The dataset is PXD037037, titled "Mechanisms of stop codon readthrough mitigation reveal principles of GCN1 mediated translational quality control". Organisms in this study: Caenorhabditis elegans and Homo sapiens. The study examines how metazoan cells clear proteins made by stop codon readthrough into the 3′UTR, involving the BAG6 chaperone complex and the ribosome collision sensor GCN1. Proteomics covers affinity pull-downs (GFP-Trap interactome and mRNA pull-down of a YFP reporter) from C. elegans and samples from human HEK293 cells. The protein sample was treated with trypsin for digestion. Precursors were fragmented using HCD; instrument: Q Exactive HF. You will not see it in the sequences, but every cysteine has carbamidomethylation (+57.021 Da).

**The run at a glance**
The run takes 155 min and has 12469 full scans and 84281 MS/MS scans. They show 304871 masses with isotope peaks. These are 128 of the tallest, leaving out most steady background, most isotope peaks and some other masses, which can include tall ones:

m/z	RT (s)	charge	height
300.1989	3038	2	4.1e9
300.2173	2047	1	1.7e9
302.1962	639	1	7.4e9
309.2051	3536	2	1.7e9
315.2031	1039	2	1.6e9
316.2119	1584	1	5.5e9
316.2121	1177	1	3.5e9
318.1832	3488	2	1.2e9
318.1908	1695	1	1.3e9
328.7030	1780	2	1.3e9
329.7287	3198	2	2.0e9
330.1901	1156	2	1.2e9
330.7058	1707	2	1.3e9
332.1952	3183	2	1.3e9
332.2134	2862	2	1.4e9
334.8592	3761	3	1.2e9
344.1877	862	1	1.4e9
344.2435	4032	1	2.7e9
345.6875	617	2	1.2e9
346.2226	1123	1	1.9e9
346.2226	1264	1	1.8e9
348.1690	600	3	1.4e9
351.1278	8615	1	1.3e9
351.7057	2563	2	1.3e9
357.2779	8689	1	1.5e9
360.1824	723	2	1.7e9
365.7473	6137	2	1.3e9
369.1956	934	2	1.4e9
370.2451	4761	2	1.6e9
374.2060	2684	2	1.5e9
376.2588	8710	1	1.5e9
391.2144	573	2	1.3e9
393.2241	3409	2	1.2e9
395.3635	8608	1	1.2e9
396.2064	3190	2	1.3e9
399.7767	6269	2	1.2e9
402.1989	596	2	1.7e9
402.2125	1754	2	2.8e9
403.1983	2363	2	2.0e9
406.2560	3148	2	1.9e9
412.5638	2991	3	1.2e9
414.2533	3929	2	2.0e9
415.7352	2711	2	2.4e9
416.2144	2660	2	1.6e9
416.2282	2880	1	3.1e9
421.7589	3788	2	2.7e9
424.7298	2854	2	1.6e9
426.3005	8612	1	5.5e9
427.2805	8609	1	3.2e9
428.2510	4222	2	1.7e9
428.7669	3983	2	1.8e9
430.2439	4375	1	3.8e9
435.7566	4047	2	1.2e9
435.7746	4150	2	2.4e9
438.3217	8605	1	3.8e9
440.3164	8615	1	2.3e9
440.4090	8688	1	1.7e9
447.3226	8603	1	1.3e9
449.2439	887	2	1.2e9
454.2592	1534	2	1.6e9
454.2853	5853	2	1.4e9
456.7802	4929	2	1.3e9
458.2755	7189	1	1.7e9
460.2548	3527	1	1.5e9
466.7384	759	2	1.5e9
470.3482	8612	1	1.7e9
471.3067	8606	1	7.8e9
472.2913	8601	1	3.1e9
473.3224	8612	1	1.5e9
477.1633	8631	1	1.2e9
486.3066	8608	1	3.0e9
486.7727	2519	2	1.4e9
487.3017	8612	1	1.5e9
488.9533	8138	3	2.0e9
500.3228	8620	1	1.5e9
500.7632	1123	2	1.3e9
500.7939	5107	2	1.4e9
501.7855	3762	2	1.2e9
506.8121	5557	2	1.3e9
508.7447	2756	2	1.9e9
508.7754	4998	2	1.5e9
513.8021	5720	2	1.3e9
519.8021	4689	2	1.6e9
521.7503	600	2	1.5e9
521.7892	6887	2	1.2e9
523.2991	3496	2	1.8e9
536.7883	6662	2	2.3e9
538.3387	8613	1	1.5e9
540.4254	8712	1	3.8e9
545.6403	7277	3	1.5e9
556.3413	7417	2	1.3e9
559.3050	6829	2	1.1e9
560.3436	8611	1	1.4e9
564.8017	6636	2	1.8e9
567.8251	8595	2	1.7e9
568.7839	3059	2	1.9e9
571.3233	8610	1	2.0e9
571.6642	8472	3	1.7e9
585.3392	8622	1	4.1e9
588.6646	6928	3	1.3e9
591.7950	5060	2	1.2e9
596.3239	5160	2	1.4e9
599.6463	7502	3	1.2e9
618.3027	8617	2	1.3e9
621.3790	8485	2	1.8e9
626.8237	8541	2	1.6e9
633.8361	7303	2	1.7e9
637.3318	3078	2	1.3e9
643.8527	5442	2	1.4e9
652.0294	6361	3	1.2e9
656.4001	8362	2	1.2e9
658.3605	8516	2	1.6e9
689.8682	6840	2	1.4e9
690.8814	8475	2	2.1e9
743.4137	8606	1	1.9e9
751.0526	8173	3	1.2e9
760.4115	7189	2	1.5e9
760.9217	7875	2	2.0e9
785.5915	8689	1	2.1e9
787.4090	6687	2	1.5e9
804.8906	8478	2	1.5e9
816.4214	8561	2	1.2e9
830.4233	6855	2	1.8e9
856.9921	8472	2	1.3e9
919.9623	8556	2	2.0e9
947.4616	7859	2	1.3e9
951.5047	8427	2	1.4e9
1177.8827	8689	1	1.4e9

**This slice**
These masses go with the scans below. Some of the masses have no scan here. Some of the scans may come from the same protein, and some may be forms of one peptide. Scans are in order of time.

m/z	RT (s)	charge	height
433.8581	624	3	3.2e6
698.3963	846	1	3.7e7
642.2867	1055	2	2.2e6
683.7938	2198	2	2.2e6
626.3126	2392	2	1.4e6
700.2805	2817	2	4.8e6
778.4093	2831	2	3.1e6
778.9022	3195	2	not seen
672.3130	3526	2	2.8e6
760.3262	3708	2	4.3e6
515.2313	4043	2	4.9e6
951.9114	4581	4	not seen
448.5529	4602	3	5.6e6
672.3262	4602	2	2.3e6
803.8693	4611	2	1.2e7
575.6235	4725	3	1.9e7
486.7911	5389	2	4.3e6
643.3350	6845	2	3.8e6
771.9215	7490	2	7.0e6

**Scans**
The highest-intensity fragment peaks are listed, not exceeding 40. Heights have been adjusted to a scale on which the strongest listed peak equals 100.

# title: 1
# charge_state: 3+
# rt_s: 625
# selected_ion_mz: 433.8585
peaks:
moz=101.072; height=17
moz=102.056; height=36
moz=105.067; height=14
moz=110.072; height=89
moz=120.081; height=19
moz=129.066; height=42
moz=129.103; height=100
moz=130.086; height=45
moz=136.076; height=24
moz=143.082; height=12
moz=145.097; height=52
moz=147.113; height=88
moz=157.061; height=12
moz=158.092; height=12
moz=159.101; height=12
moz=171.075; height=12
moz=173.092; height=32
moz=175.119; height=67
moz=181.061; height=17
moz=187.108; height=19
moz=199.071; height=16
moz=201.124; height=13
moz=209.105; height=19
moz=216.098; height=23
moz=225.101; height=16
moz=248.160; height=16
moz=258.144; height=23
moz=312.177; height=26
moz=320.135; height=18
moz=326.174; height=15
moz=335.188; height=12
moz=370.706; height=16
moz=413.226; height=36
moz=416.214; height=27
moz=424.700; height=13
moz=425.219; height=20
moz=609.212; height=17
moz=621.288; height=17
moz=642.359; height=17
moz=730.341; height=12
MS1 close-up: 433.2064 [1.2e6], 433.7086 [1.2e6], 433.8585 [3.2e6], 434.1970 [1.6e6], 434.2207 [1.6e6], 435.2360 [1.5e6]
Fragment assignments: 175.119 (y1), 312.177 (y2), 413.226 (y3), 158.092 (y1-17), 609.212 (b5-18), 102.056 (a1), 110.072 (immonium H)
Possible identities:
1. ECAHEM[Oxidation]ITHR	very likely, 90%

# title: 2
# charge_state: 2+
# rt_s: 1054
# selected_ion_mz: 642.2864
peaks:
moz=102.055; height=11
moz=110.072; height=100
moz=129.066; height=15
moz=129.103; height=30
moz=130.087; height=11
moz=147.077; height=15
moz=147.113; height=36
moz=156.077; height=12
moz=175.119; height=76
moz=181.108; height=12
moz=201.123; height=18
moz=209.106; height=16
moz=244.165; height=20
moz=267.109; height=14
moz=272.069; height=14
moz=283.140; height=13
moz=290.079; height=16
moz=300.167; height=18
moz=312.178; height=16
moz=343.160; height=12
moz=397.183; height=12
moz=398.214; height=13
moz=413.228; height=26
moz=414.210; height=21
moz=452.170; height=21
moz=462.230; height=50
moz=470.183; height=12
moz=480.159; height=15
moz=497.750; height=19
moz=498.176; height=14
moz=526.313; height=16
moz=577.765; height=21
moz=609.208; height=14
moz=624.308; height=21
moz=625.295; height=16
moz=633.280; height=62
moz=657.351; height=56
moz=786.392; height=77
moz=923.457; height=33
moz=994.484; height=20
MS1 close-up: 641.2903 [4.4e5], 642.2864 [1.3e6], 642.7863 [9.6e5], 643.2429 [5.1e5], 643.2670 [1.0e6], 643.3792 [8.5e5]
Against scan 1, the neutral mass is about 16.00 Da lighter. The peaks in common include that scan's y1, y2 and y3.
Fragment assignments: 175.119 (y1), 312.178 (y2), 413.228 (y3), 526.313 (y4), 657.351 (y5), 786.392 (y6), 923.457 (y7), 462.230 (y7^2), 994.484 (y8), 497.750 (y8^2), 577.765 (y9^2), 290.079 (b2), 498.176 (b4), 272.069 (b2-18), 480.159 (b4-18), 609.208 (b5-18), 102.055 (a1), 470.183 (a4), 633.280 (parent-18^2), 181.108 (internal AH-28), 209.106 (internal AH), 267.109 (internal HE), 110.072 (immonium H)
Possible identities:
1. ECAHEMITHR	near certain, 99%

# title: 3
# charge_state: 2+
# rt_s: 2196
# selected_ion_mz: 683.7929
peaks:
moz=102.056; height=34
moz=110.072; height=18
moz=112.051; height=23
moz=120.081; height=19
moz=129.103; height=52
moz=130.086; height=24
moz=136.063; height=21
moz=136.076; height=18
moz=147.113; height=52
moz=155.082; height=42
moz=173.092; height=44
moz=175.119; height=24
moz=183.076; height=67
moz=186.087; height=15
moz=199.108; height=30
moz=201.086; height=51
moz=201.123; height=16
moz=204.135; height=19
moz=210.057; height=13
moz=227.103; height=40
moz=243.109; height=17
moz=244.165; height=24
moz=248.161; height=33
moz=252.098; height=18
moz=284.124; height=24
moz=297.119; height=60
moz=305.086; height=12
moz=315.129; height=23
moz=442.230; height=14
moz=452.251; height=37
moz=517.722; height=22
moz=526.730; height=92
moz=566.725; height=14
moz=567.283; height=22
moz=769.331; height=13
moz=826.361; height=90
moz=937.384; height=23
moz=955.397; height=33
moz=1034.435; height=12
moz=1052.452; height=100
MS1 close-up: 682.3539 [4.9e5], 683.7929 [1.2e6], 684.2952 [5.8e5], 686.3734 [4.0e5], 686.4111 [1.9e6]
Fragment assignments: 147.113 (y1), 248.161 (y2), 452.251 (y4), 567.283 (y5), 769.331 (y7), 826.361 (y8), 955.397 (y9), 1052.452 (y10), 526.730 (y10^2), 201.086 (b2), 315.129 (b3), 129.103 (y1-18), 130.086 (y1-17), 937.384 (y9-18), 1034.435 (y10-18), 517.722 (y10-18^2), 183.076 (b2-18), 297.119 (b3-18), 102.056 (a1), 173.092 (a2), 186.087 (internal AN), 199.108 (internal PE-28), 227.103 (internal PE), 284.124 (internal PEG), 120.081 (immonium F)
Possible identities:
1. EANPEGSDDGFTK	near certain, 99%

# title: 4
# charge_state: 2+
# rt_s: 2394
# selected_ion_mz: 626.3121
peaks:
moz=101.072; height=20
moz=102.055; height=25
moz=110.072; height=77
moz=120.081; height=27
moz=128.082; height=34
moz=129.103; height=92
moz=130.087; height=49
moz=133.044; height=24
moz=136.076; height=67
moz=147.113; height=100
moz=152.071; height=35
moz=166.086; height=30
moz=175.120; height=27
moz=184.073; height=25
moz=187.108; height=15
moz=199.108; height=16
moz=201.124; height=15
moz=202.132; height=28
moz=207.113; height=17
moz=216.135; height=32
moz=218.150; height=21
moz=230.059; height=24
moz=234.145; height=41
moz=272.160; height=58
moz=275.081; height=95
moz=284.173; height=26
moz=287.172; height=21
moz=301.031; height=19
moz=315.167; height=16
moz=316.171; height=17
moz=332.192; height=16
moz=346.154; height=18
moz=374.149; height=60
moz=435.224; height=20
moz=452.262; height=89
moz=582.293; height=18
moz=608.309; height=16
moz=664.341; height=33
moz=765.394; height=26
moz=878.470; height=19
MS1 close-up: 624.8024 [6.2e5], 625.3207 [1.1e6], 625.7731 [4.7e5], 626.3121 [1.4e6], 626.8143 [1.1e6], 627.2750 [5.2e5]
Fragment assignments: 147.113 (y1), 284.173 (y2), 452.262 (y4), 664.341 (y6), 765.394 (y7), 878.470 (y8), 275.081 (b2), 374.149 (b3), 129.103 (y1-18), 130.087 (y1-17), 133.044 (a1), 346.154 (a3), 199.108 (internal TP), 110.072 (immonium H)
Possible identities:
1. CNVLTPDPAHK	near certain, 99%

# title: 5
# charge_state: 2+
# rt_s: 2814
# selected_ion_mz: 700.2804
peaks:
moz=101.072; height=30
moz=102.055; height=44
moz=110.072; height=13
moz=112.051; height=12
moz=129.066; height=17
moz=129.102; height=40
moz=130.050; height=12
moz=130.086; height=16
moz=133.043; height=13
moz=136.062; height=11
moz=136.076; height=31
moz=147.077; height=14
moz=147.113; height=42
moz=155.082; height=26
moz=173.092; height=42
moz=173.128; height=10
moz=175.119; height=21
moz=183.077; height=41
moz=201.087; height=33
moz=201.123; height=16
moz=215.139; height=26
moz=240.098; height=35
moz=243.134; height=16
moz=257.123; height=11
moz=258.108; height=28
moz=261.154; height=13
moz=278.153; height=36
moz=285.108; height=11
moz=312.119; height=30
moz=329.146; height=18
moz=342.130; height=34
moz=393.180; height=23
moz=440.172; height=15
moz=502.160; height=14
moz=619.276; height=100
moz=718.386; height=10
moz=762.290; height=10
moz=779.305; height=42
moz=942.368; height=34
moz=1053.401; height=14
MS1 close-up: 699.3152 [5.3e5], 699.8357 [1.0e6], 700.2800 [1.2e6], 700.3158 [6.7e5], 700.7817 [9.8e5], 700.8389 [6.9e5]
Fragment assignments: 147.113 (y1), 278.153 (y2), 393.180 (y3), 619.276 (y5), 779.305 (y6), 942.368 (y7), 201.087 (b2), 129.102 (y1-18), 130.086 (y1-17), 1053.401 (y8-17), 183.077 (b2-18), 312.119 (b3-18), 102.055 (a1), 173.092 (a2), 240.098 (internal EQ-18), 258.108 (internal EQ), 329.146 (internal AEQ), 342.130 (internal PED), 502.160 (internal CPED), 101.072 (immonium Q), 133.043 (immonium C(cam)), 136.076 (immonium Y)
Possible identities:
1. EAEQYCPEDMK	near certain, 99%

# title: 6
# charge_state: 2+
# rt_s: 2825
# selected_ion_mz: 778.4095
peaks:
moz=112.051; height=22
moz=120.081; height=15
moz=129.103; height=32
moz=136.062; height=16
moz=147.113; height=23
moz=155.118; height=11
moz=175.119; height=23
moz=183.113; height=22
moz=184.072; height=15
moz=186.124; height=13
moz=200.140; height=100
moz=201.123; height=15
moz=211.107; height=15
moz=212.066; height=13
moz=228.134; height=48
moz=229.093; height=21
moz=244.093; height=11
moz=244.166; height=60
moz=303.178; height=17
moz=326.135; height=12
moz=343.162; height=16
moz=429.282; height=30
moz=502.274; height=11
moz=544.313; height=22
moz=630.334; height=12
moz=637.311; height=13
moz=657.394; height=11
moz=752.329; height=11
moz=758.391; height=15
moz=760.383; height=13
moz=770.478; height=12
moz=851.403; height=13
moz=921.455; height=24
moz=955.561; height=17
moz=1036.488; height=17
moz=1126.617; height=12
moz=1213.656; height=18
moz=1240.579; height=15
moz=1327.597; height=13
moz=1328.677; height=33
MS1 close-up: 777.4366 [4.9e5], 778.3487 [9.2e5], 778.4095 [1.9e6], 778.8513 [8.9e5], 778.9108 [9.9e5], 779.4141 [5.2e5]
Fragment assignments: 147.113 (y1), 244.166 (y2), 429.282 (y4), 544.313 (y5), 657.394 (y6), 770.478 (y7), 955.561 (y9), 1126.617 (y11), 1213.656 (y12), 1328.677 (y13), 228.134 (b2), 343.162 (b3), 129.103 (y1-18), 211.107 (b2-17), 326.135 (b3-17), 200.140 (a2), 186.124 (internal GK)
Possible identities:
1. NLDSGNGQLIDGKPK	near certain, 99%
Probable co-eluting peptide: NNSGFDYQQAQGAR, 2+, precursor 778.35. Ions: 175.119 (y1), 229.093 (b2), 303.178 (y3), 502.274 (y5), 630.334 (y6), 758.391 (y7), 921.455 (y8), 1036.488 (y9), 1240.579 (y11), 1327.597 (y12)

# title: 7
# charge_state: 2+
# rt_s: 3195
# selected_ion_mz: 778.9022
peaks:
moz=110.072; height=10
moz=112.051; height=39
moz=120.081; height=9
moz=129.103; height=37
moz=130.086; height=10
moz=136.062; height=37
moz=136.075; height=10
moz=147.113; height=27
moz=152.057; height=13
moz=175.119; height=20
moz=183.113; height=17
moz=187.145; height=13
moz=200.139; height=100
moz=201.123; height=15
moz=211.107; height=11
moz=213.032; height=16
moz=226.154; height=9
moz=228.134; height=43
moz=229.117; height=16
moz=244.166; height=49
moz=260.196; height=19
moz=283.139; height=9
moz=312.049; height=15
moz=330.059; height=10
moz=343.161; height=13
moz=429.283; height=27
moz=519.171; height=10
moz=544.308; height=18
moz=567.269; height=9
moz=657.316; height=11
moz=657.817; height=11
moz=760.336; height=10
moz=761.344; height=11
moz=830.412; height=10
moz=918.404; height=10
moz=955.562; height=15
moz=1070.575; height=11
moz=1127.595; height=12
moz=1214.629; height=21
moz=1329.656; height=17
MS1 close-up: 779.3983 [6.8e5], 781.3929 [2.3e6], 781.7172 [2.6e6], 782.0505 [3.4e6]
Compared with scan 6, this peptide measures about 0.99 Da heavier. The peaks in common include that scan's b2, b3, y1, y2, y4, y5 and y9. Shifted by that mass: that scan's y11 to 1127.595, y12 to 1214.629, y13 to 1329.656.
Fragment assignments: 147.113 (y1), 244.166 (y2), 429.283 (y4), 544.308 (y5), 955.562 (y9), 1070.575 (y10), 1127.595 (y11), 1214.629 (y12), 1329.656 (y13), 228.134 (b2), 343.161 (b3), 657.316 (b13^2), 129.103 (y1-18), 130.086 (y1-17), 226.154 (y2-18), 211.107 (b2-17), 200.139 (a2), 201.123 (internal LD-28), 229.117 (internal LD), 657.817 (b13^2 M+1)
Possible identities:
1. NLDSGN[Deamidated]GQLIDGKPK	near certain, 98%

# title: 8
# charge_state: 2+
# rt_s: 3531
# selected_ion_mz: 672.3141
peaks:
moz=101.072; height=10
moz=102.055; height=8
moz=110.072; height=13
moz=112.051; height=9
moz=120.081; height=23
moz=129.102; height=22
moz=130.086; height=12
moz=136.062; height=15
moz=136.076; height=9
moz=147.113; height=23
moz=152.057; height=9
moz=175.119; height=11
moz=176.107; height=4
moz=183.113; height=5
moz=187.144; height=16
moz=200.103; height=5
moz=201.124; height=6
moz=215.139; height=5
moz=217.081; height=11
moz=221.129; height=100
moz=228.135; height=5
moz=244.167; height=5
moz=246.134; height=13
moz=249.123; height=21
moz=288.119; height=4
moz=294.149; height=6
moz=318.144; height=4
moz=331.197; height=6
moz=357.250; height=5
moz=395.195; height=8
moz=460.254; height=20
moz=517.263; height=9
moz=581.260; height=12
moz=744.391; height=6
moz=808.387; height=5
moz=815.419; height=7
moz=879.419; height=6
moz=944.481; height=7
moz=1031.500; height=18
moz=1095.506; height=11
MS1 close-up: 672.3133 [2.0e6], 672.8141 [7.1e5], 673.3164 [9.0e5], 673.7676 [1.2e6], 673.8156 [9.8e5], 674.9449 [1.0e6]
Fragment assignments: 147.113 (y1), 294.149 (y2), 395.195 (y3), 581.260 (y5), 808.387 (y7), 879.419 (y8), 1095.506 (y10), 249.123 (b2), 129.102 (y1-18), 130.086 (y1-17), 331.197 (y3-64), 517.263 (y5-64), 744.391 (y7-64), 1031.500 (y10-64), 318.144 (b3-18), 221.129 (a2), 217.081 (internal SE), 228.135 (internal NL), 288.119 (internal SEA), 102.055 (immonium E), 120.081 (immonium F)
Possible identities:
1. TFSEANLGETM[Oxidation]K	near certain, 99%

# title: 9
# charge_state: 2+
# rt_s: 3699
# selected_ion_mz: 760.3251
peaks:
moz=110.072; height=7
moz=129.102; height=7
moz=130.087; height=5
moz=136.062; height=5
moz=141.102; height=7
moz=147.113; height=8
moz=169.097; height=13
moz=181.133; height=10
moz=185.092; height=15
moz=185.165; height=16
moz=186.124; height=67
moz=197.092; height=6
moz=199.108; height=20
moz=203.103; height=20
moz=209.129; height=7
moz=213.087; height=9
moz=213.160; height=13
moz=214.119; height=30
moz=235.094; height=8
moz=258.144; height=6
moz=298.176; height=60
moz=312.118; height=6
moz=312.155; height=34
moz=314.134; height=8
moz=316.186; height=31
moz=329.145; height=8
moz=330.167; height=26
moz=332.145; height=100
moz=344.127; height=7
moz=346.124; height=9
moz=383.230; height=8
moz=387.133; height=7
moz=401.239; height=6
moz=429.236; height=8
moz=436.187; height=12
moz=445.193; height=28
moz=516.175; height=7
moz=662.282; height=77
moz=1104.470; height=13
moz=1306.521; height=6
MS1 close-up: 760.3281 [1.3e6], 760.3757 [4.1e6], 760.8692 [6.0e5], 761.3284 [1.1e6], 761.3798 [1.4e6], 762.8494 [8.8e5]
Fragment assignments: 147.113 (y1), 436.187 (y3), 662.282 (y5), 1104.470 (y9), 1306.521 (y11), 214.119 (b2), 329.145 (b3), 129.102 (y1-18), 130.087 (y1-17), 258.144 (y2-18), 197.092 (b2-17), 312.118 (b3-17), 186.124 (a2), 344.127 (internal PDM), 387.133 (internal PEC), 516.175 (internal PECE)
Possible identities:
1. NVDSPDMVPECEK	near certain, 99%

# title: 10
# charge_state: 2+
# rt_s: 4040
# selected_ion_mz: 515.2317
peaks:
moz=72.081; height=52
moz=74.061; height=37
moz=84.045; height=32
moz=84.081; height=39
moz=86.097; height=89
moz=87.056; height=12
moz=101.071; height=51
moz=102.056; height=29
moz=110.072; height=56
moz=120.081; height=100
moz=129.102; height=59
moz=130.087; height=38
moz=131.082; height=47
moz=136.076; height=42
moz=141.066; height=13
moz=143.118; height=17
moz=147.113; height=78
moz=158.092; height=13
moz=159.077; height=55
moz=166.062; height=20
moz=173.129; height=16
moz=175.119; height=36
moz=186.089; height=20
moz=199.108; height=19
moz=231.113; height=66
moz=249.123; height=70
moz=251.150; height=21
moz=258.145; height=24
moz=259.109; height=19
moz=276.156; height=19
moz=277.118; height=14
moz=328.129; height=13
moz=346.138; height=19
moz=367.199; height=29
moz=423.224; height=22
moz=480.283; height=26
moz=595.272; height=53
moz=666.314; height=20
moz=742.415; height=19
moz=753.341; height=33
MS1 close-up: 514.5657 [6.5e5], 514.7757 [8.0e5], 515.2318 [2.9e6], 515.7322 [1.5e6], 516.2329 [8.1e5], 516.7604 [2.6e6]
Fragment assignments: 147.113 (y1), 276.156 (y2), 423.224 (y3), 595.272 (y5), 666.314 (y6), 753.341 (y7), 277.118 (b2), 129.102 (y1-18), 130.087 (y1-17), 258.145 (y2-18), 259.109 (b2-18), 346.138 (b3-18), 102.056 (a1), 249.123 (a2), 84.045 (immonium E-18), 84.081 (immonium K-17), 120.081 (immonium F)
Possible identities:
1. EFSAGDFEK	near certain, 99%

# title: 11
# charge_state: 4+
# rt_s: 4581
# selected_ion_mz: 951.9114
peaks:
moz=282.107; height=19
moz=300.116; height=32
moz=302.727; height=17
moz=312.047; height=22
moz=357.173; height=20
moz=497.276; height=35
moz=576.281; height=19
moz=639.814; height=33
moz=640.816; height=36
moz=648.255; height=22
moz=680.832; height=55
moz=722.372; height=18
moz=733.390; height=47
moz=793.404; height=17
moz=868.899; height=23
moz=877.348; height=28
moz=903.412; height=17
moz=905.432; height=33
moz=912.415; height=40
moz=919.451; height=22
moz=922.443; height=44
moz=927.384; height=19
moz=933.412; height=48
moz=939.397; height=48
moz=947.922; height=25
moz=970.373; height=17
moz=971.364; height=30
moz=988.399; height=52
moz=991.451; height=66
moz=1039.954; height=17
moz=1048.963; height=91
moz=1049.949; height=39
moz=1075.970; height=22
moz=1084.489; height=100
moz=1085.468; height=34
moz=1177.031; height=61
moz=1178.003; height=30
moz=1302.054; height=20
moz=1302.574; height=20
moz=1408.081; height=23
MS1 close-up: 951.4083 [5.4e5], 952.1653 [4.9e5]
Fragment assignments: 733.390 (y6), 905.432 (y8), 680.832 (y12^2), 868.899 (y15^2), 912.415 (y16^2), 947.922 (y17^2), 991.451 (y18^2), 1048.963 (y19^2), 1084.489 (y20^2), 1177.031 (y22^2), 1302.054 (y24^2), 988.399 (b11), 1085.468 (b12), 903.412 (y16-18^2), 1039.954 (y19-18^2), 1075.970 (y20-17^2), 970.373 (b11-18), 971.364 (b11-17), 282.107 (internal PDS-18), 300.116 (internal PDS), 648.255 (internal PDSYGQ)
Possible identities:
1. VGGGDDTNSGQPDSYGQADSASFNDSRPDGDGREFPK with an M+2 precursor	very likely, 90%

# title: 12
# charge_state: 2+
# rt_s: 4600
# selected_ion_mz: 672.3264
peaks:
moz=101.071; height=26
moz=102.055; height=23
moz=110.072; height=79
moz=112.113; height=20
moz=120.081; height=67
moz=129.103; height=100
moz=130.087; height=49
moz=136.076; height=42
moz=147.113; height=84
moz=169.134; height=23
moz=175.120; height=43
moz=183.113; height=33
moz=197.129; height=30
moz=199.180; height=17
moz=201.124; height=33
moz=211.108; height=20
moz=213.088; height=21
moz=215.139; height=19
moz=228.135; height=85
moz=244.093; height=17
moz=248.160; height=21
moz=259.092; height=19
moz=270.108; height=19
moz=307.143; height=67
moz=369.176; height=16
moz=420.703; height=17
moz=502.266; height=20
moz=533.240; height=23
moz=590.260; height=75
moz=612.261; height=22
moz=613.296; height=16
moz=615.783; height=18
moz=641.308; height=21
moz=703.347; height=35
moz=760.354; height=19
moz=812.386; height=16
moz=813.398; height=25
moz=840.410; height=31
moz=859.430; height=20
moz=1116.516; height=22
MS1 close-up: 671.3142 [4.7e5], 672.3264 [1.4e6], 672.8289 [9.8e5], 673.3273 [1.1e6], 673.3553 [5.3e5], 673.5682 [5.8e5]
Fragment assignments: 147.113 (y1), 307.143 (y2), 533.240 (y4), 590.260 (y5), 703.347 (y6), 840.410 (y7), 420.703 (y7^2), 1116.516 (y9), 615.783 (y10^2), 228.135 (b2), 641.308 (b5), 129.103 (y1-18), 130.087 (y1-17), 211.108 (b2-17), 102.055 (immonium E), 110.072 (immonium H), 120.081 (immonium F)
Possible identities:
1. LNFEHLGPECK	near certain, 99%

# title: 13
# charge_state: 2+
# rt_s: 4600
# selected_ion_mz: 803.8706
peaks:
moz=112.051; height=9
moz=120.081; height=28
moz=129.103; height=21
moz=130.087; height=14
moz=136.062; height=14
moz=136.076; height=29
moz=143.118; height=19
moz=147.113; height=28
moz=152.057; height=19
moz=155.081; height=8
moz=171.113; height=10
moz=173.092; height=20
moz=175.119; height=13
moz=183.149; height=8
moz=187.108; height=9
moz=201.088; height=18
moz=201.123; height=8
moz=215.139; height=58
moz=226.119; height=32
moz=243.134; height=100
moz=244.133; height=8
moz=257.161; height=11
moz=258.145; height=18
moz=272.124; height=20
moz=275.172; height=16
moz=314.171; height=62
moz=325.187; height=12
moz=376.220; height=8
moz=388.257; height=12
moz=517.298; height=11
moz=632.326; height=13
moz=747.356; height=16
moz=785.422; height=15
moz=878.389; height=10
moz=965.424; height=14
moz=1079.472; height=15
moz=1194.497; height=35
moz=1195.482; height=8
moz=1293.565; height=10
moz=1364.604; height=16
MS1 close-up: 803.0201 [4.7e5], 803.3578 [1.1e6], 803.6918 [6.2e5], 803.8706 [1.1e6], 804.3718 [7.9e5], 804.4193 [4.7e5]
Fragment assignments: 147.113 (y1), 275.172 (y2), 388.257 (y3), 517.298 (y4), 632.326 (y5), 747.356 (y6), 878.389 (y7), 965.424 (y8), 1079.472 (y9), 1194.497 (y10), 1293.565 (y11), 1364.604 (y12), 243.134 (b2), 314.171 (b3), 129.103 (y1-18), 130.087 (y1-17), 257.161 (y2-18), 258.145 (y2-17), 215.139 (a2), 143.118 (internal AV-28), 171.113 (internal AV), 173.092 (internal EA-28), 201.088 (internal EA)
Possible identities:
1. IEAVDNSMDDELQK	near certain, 99%

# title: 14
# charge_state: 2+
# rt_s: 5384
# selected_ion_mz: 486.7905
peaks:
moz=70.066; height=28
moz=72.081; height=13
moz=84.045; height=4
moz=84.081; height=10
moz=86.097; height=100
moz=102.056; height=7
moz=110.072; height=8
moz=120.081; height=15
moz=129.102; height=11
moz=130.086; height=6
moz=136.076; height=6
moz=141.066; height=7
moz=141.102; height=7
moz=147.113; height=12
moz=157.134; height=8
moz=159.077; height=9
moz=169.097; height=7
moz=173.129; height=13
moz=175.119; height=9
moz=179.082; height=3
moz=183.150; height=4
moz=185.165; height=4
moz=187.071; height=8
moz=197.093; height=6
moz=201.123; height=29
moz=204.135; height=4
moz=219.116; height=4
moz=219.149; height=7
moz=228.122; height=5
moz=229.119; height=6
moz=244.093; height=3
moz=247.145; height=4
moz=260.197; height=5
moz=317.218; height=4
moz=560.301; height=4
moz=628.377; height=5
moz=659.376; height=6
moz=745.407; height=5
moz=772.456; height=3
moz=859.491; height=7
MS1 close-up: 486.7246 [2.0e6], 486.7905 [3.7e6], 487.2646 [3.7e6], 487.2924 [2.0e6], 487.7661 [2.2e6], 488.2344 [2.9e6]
Fragment assignments: 147.113 (y1), 204.135 (y2), 317.218 (y3), 560.301 (y5), 659.376 (y6), 772.456 (y7), 859.491 (y8), 201.123 (b2), 129.102 (y1-18), 130.086 (y1-17), 173.129 (a2), 244.093 (internal NE), 72.081 (immonium V), 84.045 (immonium E-18), 84.081 (immonium K-17), 86.097 (immonium L/I), 102.056 (immonium E)
Possible identities:
1. ISIVNELGK	near certain, 99%

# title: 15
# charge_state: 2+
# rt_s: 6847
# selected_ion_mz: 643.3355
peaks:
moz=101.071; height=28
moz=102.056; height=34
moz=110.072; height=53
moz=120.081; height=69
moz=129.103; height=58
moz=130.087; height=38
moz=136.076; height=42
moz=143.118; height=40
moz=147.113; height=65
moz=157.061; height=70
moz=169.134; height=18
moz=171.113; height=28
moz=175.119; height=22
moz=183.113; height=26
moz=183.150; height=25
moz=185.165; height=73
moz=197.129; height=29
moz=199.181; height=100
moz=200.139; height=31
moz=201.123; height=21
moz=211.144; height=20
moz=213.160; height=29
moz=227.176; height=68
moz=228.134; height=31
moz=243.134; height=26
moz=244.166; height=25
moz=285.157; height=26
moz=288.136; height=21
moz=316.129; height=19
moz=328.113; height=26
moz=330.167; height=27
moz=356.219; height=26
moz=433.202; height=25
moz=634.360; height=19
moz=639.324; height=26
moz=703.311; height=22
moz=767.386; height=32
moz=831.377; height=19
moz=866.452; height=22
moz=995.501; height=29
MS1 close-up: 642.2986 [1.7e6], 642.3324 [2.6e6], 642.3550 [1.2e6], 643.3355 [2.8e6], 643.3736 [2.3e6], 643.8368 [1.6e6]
Fragment assignments: 175.119 (y1), 703.311 (y5), 831.377 (y6), 227.176 (b2), 356.219 (b3), 639.324 (y5-64), 767.386 (y6-64), 866.452 (y7-64), 995.501 (y8-64), 199.181 (a2), 101.071 (immonium Q), 102.056 (immonium E), 120.081 (immonium F), 136.076 (immonium Y)
Possible identities:
1. LLEVQYFM[Oxidation]AR	near certain, 99%

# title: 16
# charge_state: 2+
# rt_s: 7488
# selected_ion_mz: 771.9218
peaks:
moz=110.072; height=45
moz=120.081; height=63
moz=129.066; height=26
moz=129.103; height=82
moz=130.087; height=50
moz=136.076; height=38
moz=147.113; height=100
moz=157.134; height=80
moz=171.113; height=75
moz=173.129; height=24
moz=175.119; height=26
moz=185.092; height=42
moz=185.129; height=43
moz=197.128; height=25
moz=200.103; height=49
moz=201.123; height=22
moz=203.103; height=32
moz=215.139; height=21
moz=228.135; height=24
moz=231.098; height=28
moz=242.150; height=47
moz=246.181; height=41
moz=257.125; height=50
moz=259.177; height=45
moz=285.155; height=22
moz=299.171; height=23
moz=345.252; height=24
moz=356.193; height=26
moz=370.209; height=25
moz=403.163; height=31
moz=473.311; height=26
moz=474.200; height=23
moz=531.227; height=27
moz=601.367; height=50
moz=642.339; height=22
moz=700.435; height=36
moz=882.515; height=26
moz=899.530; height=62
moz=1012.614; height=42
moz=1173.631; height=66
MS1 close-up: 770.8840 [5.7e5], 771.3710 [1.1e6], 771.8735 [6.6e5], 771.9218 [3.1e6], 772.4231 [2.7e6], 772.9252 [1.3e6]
Fragment assignments: 147.113 (y1), 246.181 (y2), 345.252 (y3), 473.311 (y4), 601.367 (y5), 700.435 (y6), 899.530 (y8), 1012.614 (y9), 171.113 (b2), 242.150 (b3), 531.227 (b5), 129.103 (y1-18), 130.087 (y1-17), 299.171 (internal QAV), 356.193 (internal VQQ), 403.163 (internal Q[Deamidated]CL), 474.200 (internal AQ[Deamidated]CL)
Possible identities:
1. LGAQ[Deamidated]CLQAVQQVVK	very likely, 90%

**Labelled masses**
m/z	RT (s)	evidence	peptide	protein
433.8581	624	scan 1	ECAHEM[Oxidation]ITHR	F14E5.2
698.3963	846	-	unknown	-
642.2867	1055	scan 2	ECAHEMITHR	F14E5.2
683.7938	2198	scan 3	EANPEGSDDGFTK	RNA exonuclease 4 (Q9XXI3)
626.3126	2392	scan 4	CNVLTPDPAHK	F14E5.2
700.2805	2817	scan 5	EAEQYCPEDMK	F14E5.2
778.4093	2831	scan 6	NLDSGNGQLIDGKPK	Regulator of microtubule dynamics protein 1 (O62216)
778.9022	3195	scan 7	NLDSGN[Deamidated]GQLIDGKPK	Regulator of microtubule dynamics protein 1 (O62216)
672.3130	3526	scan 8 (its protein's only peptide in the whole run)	TFSEANLGETM[Oxidation]K	glh-2 (rests on one peptide)
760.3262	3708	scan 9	NVDSPDMVPECEK	F14E5.2
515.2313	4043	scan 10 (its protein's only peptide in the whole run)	EFSAGDFEK	Nucleolar protein 9 (Q23591) (rests on one peptide)
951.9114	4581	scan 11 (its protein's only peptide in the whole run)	VGGGDDTNSGQPDSYGQADSASFNDSRPDGDGREFPK with an M+2 precursor	Nucleolar protein 9 (Q23591) (rests on one peptide)
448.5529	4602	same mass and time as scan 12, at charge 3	LNFEHLGPECK	F14E5.2
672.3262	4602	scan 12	LNFEHLGPECK	F14E5.2
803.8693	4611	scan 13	IEAVDNSMDDELQK	F14E5.2
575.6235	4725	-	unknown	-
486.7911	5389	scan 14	ISIVNELGK	RNA exonuclease 4 (Q9XXI3)
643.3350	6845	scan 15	LLEVQYFM[Oxidation]AR	F14E5.2
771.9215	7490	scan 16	LGAQ[Deamidated]CLQAVQQVVK	F14E5.2

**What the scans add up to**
- Scans 1, 2, 4, 5, 9, 12, 13, 15 and 16: 8 peptides of Golgi apparatus protein 1 homolog (F14E5.2, Q19459). These scans cover residues 174-184, 353-362, 416-429, 472-484, 486-495, 805-815, 824-837 and 900-910 of its 1149 residues.
- Scans 3 and 14: 2 peptides of RNA exonuclease 4 (CELE_Y17G7B.12, Q9XXI3). These scans cover residues 42-54 and 124-132 of its 269 residues.
- Scans 10 and 11: 2 peptides of Nucleolar protein 9 (CELE_ZK792.5, Q23591). These scans cover residues 89-97 and 102-138 of its 645 residues.